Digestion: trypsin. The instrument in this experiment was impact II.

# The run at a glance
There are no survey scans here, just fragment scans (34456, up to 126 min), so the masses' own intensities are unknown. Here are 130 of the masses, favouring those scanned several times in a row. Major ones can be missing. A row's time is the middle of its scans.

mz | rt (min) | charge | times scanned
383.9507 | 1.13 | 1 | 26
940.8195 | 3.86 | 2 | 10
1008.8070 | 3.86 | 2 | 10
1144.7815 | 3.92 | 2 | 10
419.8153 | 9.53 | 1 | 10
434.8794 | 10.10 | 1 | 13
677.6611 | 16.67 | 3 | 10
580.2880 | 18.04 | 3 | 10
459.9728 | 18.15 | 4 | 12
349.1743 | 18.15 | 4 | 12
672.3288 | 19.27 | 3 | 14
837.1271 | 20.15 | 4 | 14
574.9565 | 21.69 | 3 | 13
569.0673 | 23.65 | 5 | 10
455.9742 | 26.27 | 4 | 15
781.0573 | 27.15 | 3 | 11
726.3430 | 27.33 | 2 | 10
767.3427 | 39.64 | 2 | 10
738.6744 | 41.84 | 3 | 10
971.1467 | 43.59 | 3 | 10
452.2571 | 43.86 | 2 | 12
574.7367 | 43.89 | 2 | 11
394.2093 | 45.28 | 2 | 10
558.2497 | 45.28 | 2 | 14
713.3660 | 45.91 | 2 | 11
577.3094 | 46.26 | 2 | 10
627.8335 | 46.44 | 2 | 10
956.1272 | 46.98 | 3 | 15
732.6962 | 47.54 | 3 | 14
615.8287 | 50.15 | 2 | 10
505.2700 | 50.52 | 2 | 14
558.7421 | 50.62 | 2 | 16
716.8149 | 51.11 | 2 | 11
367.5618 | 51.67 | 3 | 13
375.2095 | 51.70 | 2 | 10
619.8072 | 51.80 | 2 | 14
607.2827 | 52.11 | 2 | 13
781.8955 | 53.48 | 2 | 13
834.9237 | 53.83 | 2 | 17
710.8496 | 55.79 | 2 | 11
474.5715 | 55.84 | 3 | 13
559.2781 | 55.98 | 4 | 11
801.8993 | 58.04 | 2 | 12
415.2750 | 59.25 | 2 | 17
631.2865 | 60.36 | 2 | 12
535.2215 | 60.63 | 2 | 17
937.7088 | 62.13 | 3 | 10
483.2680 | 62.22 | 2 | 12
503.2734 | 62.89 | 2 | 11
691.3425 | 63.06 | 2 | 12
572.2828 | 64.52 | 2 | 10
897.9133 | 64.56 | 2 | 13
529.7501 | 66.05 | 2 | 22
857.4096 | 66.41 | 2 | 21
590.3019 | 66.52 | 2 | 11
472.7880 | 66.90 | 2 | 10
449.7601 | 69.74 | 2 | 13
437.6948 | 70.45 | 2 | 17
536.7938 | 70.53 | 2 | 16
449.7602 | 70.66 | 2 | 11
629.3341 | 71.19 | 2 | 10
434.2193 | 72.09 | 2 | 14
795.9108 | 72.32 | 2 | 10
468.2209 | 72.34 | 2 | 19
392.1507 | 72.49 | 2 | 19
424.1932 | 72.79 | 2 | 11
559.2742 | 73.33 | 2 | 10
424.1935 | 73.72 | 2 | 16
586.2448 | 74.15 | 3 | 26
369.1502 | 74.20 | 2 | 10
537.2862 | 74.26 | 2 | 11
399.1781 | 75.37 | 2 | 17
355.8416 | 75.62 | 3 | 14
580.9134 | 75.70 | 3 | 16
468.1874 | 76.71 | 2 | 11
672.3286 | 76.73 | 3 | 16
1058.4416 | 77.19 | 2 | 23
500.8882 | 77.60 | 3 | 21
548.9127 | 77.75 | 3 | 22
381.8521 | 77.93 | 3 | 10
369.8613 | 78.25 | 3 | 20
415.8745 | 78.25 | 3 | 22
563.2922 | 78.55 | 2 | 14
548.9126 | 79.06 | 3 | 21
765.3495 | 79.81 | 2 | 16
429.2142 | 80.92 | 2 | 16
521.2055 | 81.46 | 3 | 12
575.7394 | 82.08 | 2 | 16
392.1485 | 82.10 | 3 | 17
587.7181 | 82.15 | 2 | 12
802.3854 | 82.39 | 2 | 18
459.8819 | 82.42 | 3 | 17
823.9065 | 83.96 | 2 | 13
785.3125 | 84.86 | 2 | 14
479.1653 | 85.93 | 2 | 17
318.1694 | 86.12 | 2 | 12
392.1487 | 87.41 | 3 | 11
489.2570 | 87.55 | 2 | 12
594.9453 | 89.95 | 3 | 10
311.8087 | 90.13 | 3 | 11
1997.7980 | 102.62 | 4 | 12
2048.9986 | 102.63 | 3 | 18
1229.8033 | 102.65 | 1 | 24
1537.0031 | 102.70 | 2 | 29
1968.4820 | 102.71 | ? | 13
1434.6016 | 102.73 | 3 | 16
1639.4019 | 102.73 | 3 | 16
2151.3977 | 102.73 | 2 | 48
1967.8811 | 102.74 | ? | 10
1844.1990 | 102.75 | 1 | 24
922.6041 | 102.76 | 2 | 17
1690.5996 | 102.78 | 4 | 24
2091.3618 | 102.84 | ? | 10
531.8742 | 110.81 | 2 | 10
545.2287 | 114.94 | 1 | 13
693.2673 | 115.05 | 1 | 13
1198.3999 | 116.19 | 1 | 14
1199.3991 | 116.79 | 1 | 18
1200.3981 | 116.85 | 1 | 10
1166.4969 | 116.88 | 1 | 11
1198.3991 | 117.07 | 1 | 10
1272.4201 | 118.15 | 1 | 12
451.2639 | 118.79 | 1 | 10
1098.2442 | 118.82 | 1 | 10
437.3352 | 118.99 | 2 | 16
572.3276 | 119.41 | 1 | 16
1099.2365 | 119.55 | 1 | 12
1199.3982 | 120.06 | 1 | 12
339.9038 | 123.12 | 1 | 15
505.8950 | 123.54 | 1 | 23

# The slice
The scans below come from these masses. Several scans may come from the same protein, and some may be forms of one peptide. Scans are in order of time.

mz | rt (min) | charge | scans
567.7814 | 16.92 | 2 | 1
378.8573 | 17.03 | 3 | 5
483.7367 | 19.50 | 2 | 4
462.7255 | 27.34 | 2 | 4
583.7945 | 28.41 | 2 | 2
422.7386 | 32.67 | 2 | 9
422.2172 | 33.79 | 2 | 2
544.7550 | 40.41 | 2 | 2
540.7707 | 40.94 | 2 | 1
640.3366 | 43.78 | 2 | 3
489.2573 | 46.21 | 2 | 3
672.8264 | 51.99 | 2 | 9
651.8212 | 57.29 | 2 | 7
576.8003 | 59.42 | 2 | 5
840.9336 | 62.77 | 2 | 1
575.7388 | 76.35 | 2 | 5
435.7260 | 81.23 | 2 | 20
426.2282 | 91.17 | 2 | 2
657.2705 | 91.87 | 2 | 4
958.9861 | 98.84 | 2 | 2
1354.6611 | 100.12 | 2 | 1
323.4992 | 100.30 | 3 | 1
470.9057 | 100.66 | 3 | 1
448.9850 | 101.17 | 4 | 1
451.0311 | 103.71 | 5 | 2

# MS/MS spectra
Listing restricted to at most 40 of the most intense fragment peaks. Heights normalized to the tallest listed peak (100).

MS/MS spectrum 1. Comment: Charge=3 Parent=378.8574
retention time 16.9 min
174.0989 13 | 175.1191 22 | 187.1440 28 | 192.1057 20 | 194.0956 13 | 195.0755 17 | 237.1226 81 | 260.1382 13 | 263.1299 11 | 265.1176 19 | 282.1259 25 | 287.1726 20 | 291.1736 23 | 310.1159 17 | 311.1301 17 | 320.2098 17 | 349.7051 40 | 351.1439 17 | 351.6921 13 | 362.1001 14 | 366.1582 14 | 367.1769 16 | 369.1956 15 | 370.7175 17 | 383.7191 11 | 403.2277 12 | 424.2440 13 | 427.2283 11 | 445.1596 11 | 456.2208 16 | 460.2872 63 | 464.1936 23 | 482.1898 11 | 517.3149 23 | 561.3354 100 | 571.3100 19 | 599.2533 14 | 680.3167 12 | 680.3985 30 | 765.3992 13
Peptide: TYDGHTALTR, 99%
Ions assigned:
y1	175.1191
a2	237.1226
b2	265.1176
int DGH	310.1159
y4	460.2872
y5	561.3354

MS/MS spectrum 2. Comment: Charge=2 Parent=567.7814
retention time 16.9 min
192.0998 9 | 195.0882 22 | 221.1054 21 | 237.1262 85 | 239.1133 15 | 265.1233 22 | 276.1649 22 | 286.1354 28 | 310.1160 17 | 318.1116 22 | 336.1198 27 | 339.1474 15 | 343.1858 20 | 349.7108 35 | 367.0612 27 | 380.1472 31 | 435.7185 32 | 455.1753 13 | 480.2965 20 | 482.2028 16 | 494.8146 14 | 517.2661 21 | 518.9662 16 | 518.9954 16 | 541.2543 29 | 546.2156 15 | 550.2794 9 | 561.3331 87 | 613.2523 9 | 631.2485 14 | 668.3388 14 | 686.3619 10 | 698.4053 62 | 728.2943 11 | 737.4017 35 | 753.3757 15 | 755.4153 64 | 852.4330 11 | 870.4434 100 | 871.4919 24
Peptide: TYDGHTALTR, 99%
Ions assigned:
int GH	195.0882
int HT-H2O	221.1054
a2	237.1262
int HT	239.1133
b2	265.1233
y2	276.1649
int DGH	310.1160
int YDG	336.1198
b3	380.1472
y8 2+	435.7185
y9 2+	517.2661
y5	561.3331
y6	698.4053
b7-H2O	728.2943
y7-H2O	737.4017
y7	755.4153
y8-H2O	852.4330
y8	870.4434

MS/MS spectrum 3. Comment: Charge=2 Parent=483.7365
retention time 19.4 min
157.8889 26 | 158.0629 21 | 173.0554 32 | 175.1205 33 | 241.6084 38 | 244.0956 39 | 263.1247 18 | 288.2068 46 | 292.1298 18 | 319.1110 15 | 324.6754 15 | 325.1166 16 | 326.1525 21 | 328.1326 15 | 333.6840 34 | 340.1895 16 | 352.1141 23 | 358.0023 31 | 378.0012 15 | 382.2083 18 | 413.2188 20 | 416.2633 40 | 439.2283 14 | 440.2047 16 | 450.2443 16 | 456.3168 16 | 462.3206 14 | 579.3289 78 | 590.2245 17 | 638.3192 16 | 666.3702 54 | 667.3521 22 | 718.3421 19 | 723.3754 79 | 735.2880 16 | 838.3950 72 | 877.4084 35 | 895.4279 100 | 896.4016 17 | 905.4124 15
Peptide: AGDGSYQLR, 99%
Ions assigned:
int GD	173.0554
y1	175.1205
b3	244.0956
y2	288.2068
int YQ	292.1298
y5-H2O 2+	324.6754
y5 2+	333.6840
y3	416.2633
y4	579.3289
y5	666.3702
y6	723.3754
y7	838.3950
y8-H2O	877.4084
y8	895.4279

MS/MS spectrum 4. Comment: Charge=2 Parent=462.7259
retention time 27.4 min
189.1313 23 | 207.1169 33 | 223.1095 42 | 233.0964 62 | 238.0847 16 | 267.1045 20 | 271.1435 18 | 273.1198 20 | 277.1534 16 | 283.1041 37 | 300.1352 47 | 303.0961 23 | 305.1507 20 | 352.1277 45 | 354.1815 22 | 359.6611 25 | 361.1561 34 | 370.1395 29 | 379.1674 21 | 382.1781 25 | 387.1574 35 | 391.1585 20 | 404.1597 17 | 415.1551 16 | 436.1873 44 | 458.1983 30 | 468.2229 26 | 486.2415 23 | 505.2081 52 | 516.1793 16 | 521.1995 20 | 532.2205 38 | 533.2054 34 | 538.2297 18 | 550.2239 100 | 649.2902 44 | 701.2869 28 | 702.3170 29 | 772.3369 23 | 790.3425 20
Peptide: YSQGNVSAV, 90%
Ions assigned:
a2	223.1095
b2-H2O	233.0964
int SQG	273.1198
b3-H2O	361.1561
b3	379.1674
b4	436.1873
b5-H2O	532.2205
b5-NH3	533.2054
b5	550.2239
b6	649.2902
b8-NH3	790.3425

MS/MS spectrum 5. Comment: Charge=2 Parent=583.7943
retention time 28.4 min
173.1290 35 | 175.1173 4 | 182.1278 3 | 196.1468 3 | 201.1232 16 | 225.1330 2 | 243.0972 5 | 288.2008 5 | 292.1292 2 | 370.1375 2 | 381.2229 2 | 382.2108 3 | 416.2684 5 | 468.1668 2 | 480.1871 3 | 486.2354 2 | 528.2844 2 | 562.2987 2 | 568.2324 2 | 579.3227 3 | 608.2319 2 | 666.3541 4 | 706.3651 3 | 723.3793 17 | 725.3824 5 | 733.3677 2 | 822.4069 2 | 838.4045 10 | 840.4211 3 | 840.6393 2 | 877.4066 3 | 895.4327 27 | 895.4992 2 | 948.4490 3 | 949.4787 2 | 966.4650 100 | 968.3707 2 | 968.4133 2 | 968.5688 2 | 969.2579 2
Relative to scan 3, the neutral mass is about 200.12 Da heavier. Recurring here: that scan's y1, y2, y3, y4, y5, y6, y7 and y8.
Peptide: TVAGDGSYQLR, 99%
Ions assigned:
a2	173.1290
y1	175.1173
b2	201.1232
y2	288.2008
int YQ	292.1292
y3	416.2684
y4-NH3	562.2987
y4	579.3227
y5	666.3541
y6-NH3	706.3651
y6	723.3793
y7	838.4045
y8-H2O	877.4066
y8	895.4327
y9-H2O	948.4490
y9	966.4650

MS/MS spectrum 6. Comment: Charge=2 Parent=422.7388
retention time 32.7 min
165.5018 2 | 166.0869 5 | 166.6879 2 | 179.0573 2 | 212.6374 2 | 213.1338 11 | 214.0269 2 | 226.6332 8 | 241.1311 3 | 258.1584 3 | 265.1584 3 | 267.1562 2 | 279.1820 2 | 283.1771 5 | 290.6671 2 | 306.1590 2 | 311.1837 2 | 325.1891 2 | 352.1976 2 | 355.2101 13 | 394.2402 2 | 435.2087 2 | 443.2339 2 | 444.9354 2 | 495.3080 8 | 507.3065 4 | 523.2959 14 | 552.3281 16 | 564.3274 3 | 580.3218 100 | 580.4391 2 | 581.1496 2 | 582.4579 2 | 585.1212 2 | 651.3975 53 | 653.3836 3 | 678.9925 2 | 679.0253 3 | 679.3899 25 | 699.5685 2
Peptide: RTPPAGVF, 99%
Ions assigned:
y1	166.0869
b4 2+	226.6332
b2-NH3	241.1311
b2	258.1584
y2	265.1584
b6 2+	290.6671
int PAGV	325.1891
b3	355.2101
a5	495.3080
b5	523.2959
a6	552.3281
b6	580.3218
a7	651.3975
b7	679.3899

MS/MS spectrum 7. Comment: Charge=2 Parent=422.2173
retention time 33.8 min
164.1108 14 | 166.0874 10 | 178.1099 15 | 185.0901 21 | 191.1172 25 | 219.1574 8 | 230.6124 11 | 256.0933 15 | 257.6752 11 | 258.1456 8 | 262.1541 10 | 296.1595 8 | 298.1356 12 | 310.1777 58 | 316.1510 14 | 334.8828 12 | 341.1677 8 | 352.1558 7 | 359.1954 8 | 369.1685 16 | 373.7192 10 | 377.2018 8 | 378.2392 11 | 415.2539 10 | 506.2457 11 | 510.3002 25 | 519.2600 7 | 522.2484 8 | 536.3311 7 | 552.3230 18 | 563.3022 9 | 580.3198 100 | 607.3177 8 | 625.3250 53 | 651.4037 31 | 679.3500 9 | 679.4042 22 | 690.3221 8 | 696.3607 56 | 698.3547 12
Peptide: FADSLYK, 98%
Ions assigned:
a2	191.1172
y2	310.1777
int DSL	316.1510
y4	510.3002
y5-H2O	607.3177
y5	625.3250
y6	696.3607

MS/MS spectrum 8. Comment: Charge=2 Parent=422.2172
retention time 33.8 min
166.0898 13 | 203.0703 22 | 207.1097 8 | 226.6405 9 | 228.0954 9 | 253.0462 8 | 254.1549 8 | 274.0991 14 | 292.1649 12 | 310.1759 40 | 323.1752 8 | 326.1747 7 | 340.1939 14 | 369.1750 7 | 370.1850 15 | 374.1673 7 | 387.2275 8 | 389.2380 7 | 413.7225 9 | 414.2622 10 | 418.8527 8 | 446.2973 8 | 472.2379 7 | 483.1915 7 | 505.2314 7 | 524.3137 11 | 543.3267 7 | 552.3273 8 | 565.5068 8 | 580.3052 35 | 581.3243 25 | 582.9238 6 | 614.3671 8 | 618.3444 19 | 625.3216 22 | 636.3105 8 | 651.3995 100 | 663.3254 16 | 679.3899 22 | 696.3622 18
Same precursor as scan 7 and at about the same time. The peaks in common include scan 7's y2, y5 and y6.
Peptide: FADSLYK, 70%
Ions assigned:
y2-H2O	292.1649
y2	310.1759
y5	625.3216
y6	696.3622

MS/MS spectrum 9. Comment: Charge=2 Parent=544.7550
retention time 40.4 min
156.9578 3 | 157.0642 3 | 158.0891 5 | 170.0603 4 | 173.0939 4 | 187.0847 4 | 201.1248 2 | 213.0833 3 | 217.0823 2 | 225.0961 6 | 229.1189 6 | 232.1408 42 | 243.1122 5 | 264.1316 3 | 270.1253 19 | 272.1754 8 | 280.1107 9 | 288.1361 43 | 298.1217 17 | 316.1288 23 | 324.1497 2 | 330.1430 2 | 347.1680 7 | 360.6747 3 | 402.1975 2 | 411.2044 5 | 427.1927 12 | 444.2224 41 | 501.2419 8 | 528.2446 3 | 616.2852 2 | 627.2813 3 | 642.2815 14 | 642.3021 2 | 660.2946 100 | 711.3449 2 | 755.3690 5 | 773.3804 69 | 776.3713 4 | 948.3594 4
Peptide: EWIDTPDGR, 99%
Ions assigned:
int ID-CO	201.1248
int DT	217.0823
int ID	229.1189
y2	232.1408
y5-H2O 2+	264.1316
a2	288.1361
b2-H2O	298.1217
b2	316.1288
y3-NH3	330.1430
y3	347.1680
b3-H2O	411.2044
y4-NH3	427.1927
y4	444.2224
y5-NH3	528.2446
b5-H2O	627.2813
y6-H2O	642.2815
y6	660.2946
y7-H2O	755.3690
y7	773.3804

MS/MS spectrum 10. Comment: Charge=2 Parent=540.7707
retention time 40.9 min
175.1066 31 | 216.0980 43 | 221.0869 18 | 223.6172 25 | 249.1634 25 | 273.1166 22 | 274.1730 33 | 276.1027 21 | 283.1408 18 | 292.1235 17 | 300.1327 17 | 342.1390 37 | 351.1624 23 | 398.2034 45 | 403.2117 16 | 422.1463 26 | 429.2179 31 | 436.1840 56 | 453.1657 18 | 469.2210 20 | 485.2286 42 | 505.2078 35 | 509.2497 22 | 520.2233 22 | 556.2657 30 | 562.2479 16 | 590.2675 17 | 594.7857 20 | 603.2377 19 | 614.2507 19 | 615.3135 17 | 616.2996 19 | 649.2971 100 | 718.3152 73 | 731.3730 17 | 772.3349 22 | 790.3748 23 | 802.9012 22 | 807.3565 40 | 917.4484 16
Peptide: YSQGNVSAVGV, 60%
Ions assigned:
y2	175.1066
int SQG	273.1166
y3	274.1730
a3	351.1624
b4	436.1840
b6	649.2971
b7-H2O	718.3152
b8	807.3565
y10	917.4484

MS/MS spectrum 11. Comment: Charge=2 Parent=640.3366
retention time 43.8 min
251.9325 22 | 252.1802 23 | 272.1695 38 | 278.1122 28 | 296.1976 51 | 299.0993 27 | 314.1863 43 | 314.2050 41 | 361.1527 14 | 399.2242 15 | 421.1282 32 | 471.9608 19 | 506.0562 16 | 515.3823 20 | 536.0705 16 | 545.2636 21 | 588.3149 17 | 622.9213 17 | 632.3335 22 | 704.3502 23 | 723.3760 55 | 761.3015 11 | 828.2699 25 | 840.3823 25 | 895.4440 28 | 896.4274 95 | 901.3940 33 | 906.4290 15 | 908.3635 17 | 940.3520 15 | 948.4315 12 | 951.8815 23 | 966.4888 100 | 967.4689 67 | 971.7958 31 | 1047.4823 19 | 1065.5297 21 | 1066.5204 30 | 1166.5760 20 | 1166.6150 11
Peptide: LTVAGDGSYQLR, 85%
Ions assigned:
b3-H2O	296.1976
b3	314.2050
y6	723.3760
y10	1065.5297
y11	1166.5760

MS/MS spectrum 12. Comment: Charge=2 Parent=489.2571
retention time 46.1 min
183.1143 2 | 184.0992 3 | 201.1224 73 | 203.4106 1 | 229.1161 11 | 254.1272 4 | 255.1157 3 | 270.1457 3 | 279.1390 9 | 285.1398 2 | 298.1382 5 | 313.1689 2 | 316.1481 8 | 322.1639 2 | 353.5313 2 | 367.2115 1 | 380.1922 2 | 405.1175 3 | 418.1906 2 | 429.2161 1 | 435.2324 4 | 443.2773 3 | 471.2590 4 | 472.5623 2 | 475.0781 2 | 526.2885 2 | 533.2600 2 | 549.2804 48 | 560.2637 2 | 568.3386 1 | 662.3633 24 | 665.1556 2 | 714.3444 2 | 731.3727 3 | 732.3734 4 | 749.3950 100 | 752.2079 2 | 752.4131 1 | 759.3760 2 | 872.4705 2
Peptide: DLSLNRPY, 99%
Ions assigned:
a2	201.1224
b2	229.1161
y2	279.1390
b3-H2O	298.1382
b3	316.1481
y3	435.2324
y4	549.2804
y5	662.3633
y6-H2O	731.3727
y6-NH3	732.3734
y6	749.3950

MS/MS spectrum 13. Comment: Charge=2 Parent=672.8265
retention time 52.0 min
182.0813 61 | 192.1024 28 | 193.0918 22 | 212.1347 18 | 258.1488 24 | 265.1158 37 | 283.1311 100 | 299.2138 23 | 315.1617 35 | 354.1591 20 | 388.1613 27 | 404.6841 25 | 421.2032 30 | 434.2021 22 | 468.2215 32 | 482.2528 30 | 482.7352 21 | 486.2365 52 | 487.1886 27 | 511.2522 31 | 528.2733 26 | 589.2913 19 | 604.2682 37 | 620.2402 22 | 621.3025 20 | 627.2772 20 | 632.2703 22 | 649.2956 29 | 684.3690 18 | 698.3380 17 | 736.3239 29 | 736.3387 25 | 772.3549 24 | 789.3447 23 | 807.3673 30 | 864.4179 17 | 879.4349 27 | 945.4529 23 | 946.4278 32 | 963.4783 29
Peptide: YSQGNVSAVGVTY, 90%
Ions assigned:
y1	182.0813
y2-H2O	265.1158
y2	283.1311
y4-H2O	421.2032
a6	621.3025
b6-NH3	632.2703
b6	649.2956
b7	736.3239
b8-H2O	789.3447
b8	807.3673
b10-H2O	945.4529
b10-NH3	946.4278

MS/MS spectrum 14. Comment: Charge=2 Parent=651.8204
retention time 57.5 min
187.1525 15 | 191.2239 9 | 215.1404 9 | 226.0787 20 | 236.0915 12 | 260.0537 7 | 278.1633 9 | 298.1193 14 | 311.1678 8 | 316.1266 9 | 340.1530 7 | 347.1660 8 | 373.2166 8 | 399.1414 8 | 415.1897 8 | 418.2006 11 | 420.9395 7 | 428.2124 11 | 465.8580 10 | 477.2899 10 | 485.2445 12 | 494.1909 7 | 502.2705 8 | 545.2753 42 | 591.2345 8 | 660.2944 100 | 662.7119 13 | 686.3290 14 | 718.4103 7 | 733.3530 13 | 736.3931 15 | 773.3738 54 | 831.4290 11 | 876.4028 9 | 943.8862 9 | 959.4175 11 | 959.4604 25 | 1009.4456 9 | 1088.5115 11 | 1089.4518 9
Against scan 9, the neutral mass is about 214.13 Da heavier. Shared peaks include that scan's y3, y6 and y7.
Peptide: TLEWIDTPDGR, 99%
Ions assigned:
b2	215.1404
y3	347.1660
y5	545.2753
y6	660.2944
y7	773.3738
y8	959.4604
y9	1088.5115

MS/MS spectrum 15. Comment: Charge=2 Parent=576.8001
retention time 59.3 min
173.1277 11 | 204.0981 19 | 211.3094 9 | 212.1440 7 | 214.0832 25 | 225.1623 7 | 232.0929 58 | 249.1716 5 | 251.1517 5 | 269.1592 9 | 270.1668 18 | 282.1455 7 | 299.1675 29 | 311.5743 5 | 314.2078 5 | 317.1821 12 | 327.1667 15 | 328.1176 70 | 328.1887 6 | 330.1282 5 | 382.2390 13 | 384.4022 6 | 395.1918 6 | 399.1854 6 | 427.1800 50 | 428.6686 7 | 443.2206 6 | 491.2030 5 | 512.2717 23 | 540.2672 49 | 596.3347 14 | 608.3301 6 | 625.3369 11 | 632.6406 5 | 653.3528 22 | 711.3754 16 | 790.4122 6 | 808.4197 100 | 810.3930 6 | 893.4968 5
Peptide: SGSLPDDVLLH, 99%
Ions assigned:
a3	204.0981
b3-H2O	214.0832
b3	232.0929
y2-H2O	251.1517
y2	269.1592
b4-H2O	327.1667
int DVL	328.1887
int DDV	330.1282
y3	382.2390
int PDDV	427.1800
int PDDVL	540.2672
y5	596.3347
int PDDVLL	653.3528
y6	711.3754
y7-H2O	790.4122
y7	808.4197

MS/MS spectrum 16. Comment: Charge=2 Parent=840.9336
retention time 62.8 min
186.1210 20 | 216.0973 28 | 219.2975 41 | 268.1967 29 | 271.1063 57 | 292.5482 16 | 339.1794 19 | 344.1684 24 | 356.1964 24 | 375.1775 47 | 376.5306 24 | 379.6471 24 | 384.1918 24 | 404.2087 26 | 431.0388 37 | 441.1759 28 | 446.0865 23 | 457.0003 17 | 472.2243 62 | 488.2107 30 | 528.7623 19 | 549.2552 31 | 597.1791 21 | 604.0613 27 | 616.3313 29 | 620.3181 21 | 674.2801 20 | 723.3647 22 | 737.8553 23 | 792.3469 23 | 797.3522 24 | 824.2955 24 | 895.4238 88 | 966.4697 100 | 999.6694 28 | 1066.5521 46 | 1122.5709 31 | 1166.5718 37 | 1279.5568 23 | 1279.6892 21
Compared with scan 5, the neutral mass is about 514.28 Da heavier. The peaks in common include that scan's y6, y8 and y9.
Peptide: SGSGLLTVAGDGSYQLR, 85%
Ions assigned:
b4-H2O	271.1063
b5-H2O	384.1918
b7	616.3313
y6	723.3647
y8	895.4238
y9	966.4697
y11	1166.5718
y12	1279.6892

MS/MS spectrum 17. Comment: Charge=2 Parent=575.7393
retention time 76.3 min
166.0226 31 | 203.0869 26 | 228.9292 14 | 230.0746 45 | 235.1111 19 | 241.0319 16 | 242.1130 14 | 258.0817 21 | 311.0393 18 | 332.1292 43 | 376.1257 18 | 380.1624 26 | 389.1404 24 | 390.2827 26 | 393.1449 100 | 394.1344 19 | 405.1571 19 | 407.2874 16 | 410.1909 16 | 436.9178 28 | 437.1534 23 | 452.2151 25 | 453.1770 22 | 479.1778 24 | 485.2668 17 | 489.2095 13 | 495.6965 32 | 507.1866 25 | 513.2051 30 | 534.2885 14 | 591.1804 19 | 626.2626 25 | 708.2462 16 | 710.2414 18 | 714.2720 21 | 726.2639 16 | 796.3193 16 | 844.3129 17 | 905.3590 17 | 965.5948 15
Peptide: unknown

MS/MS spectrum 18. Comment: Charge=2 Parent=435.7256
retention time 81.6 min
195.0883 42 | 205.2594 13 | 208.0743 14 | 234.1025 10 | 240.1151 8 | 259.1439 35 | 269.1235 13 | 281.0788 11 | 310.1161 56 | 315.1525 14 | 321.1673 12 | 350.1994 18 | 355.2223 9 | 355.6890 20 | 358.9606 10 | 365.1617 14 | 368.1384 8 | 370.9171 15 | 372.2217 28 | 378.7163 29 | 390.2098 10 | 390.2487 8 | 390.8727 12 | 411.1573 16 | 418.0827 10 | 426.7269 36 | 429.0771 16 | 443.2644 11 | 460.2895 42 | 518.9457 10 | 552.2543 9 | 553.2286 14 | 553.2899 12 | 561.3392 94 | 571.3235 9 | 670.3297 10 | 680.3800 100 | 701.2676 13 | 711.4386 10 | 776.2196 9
Peptide: unassigned

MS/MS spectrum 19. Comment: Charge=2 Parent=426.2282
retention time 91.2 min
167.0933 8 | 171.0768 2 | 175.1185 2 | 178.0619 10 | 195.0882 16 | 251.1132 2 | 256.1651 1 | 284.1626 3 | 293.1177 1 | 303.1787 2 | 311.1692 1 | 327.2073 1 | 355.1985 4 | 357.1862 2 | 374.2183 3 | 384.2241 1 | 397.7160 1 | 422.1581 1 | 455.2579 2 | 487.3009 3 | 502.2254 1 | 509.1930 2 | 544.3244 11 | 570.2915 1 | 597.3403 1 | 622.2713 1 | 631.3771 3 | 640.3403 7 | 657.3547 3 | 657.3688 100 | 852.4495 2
Peptide: GHGLSPGAR, 90%
Ions assigned:
a2	167.0933
y1	175.1185
b2	195.0882
y3	303.1787
int GLSP	355.1985
y8 2+	397.7160
y7-NH3	640.3403
y7	657.3688

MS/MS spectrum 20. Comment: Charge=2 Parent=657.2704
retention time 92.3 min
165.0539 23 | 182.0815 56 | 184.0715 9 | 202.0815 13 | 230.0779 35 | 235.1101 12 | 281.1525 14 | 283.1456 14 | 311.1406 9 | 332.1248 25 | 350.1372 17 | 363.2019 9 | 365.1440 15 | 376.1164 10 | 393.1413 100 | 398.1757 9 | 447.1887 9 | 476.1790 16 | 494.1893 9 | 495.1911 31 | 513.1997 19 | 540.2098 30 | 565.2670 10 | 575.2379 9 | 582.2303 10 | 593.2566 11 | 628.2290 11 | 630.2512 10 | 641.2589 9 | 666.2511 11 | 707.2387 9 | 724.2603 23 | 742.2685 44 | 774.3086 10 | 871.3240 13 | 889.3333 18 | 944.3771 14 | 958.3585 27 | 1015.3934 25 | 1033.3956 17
Peptide: NDYFSDFSGVY, 99%
Ions assigned:
y1	182.0815
a2	202.0815
b2	230.0779
int FS	235.1101
y2	281.1525
int YF-CO	283.1456
int YF	311.1406
int FSD-H2O	332.1248
int FSD	350.1372
a3	365.1440
b3-NH3	376.1164
b3	393.1413
int DYFS	513.1997
b4	540.2098
b6-H2O	724.2603
b6	742.2685
b7-H2O	871.3240
b7	889.3333
b8-H2O	958.3585
b9	1033.3956

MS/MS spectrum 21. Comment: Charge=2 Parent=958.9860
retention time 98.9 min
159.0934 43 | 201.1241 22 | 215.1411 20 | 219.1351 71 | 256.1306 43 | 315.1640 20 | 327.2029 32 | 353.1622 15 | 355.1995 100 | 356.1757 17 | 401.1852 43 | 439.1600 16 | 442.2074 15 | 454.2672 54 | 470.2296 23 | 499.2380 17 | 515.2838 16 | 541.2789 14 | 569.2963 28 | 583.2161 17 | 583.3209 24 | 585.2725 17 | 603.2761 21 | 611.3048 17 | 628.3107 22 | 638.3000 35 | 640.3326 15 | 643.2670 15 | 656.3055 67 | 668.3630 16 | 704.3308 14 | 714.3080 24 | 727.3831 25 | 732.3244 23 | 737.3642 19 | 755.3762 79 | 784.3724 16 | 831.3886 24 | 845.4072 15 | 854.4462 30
Peptide: VDWPSAVVEGGSSGSGLLTV, 90%
Ions assigned:
immonium W	159.0934
y2-H2O	201.1241
y2	219.1351
int PSA	256.1306
int PSAV	355.1995
b3	401.1852
int PSAVV	454.2672
b5	585.2725
a6	628.3107
b6-H2O	638.3000
b6	656.3055
a7	727.3831
b7-H2O	737.3642
b7	755.3762
b8	854.4462

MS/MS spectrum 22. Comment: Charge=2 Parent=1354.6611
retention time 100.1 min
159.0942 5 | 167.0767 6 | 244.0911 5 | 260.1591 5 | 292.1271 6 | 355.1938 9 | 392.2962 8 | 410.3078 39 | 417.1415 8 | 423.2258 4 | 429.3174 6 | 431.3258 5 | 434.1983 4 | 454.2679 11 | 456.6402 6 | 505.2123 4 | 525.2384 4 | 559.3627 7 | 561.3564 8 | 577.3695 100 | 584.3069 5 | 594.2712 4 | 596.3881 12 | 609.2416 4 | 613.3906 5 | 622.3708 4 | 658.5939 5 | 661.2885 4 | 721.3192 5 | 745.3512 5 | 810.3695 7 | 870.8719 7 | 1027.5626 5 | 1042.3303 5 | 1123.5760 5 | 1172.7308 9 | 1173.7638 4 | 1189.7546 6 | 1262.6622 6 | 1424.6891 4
Peptide: VDWPSAVVEGGSSGSGLLTVAGDGSYQL, 60%
Ions assigned:
immonium W	159.0942
y2	260.1591
y3	423.2258
y7-H2O	721.3192
y8	810.3695
y11	1123.5760

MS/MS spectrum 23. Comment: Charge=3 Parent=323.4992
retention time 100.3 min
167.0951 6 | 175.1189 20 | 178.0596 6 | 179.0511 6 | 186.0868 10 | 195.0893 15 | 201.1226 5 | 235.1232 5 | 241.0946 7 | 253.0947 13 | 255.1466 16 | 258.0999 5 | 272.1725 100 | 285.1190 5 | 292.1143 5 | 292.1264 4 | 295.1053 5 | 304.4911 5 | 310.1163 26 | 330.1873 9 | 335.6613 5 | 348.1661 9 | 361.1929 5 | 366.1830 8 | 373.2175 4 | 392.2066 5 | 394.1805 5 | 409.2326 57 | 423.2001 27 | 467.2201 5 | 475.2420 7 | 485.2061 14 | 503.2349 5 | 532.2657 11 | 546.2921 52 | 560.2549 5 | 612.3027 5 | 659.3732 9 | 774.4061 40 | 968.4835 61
Peptide: GHDIHHPR, 99%
Ions assigned:
a2	167.0951
y1	175.1189
b2	195.0893
int HD	253.0947
y2-NH3	255.1466
y2	272.1725
y7 3+	304.4911
b3	310.1163
y5 2+	330.1873
y3-NH3	392.2066
y3	409.2326
b4	423.2001
int HDIH	503.2349
a5	532.2657
y4	546.2921
b5	560.2549
y5	659.3732
y6	774.4061
precursor	968.4835

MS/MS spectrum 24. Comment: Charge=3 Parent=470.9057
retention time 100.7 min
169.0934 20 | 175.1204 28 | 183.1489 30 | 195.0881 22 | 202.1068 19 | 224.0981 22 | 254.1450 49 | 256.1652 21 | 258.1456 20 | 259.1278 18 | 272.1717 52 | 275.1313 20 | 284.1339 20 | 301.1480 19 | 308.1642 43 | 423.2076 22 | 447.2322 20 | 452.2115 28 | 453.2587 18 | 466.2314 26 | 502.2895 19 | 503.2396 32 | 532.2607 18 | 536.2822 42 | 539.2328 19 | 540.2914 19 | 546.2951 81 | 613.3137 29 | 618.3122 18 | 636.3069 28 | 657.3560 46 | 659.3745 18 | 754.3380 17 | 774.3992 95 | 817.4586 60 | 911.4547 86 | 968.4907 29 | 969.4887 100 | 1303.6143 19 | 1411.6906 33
Compared with scan 23, this peptide measures about 442.22 Da heavier. Recurring here: that scan's y1, y2, y4, y5 and y6.
Peptide: ANGSLGHDIHHPR, 99%
Ions assigned:
y1	175.1204
int GSL	258.1456
y2	272.1717
y7-H2O 2+	447.2322
int HDIH	503.2396
y4	546.2951
y11 2+	613.3137
y5	659.3745
y6	774.3992
y7	911.4547
y8	968.4907

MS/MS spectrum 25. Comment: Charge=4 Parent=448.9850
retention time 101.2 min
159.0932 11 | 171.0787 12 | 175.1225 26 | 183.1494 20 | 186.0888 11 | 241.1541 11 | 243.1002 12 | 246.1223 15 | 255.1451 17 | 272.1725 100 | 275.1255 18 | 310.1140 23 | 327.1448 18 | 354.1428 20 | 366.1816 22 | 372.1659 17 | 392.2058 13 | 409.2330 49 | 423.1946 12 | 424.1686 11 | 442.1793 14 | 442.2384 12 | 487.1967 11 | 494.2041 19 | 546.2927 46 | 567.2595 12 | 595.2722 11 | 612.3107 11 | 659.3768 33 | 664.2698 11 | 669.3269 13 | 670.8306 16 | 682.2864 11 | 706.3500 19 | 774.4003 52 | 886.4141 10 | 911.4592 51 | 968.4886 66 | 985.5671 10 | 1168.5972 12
Against scan 24, the neutral mass is about 382.22 Da heavier. Shared peaks include that scan's y2, y4, y5, y6, y7 and y8.
Peptide: ATPIANGSLGHDIHHPR, 99%
Ions assigned:
int AN	186.0888
y2-NH3	255.1451
y2	272.1725
int HH	275.1255
int GHD	310.1140
int HDI	366.1816
y3-NH3	392.2058
y3	409.2330
y4	546.2927
y5	659.3768
y6	774.4003
y7	911.4592
y8	968.4886
y10	1168.5972

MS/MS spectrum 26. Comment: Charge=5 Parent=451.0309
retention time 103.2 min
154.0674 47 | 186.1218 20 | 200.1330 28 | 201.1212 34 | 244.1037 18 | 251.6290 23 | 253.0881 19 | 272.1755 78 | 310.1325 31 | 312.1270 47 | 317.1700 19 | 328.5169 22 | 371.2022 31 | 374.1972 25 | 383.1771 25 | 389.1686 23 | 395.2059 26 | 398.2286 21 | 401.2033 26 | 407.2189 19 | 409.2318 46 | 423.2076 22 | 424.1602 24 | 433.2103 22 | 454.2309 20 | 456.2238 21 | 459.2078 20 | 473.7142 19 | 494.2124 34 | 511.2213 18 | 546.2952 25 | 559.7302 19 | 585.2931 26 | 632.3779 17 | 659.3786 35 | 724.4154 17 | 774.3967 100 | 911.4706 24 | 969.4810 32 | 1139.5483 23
Compared with scan 25, the neutral mass is about 458.21 Da heavier. The peaks in common include scan 25's y2, y3, y4, y5, y6 and y7.
Peptide: QGWSATPIANGSLGHDIHHPR, 90%
Ions assigned:
y2	272.1755
int SLGH	395.2059
y3	409.2318
b4	459.2078
y4	546.2952
y5	659.3786
y6	774.3967
y7	911.4706

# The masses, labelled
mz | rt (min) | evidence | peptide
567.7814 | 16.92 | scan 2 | TYDGHTALTR
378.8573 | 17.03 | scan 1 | TYDGHTALTR
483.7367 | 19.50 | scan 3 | AGDGSYQLR
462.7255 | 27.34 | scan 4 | YSQGNVSAV
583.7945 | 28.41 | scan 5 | TVAGDGSYQLR
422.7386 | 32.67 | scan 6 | RTPPAGVF
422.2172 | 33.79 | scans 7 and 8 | FADSLYK
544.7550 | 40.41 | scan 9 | EWIDTPDGR
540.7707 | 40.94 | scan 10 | YSQGNVSAVGV (uncertain)
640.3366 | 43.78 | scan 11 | LTVAGDGSYQLR
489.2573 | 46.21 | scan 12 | DLSLNRPY
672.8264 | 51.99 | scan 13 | YSQGNVSAVGVTY
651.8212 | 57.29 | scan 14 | TLEWIDTPDGR
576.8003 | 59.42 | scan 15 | SGSLPDDVLLH
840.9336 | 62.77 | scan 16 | SGSGLLTVAGDGSYQLR
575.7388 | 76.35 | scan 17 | unlabelled
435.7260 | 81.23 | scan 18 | unlabelled
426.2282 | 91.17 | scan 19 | GHGLSPGAR
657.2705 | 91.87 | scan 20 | NDYFSDFSGVY
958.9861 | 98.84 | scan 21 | VDWPSAVVEGGSSGSGLLTV
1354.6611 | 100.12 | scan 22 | VDWPSAVVEGGSSGSGLLTVAGDGSYQL (uncertain)
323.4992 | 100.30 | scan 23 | GHDIHHPR
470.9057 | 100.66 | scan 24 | ANGSLGHDIHHPR
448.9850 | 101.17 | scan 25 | ATPIANGSLGHDIHHPR
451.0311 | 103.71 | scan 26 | QGWSATPIANGSLGHDIHHPR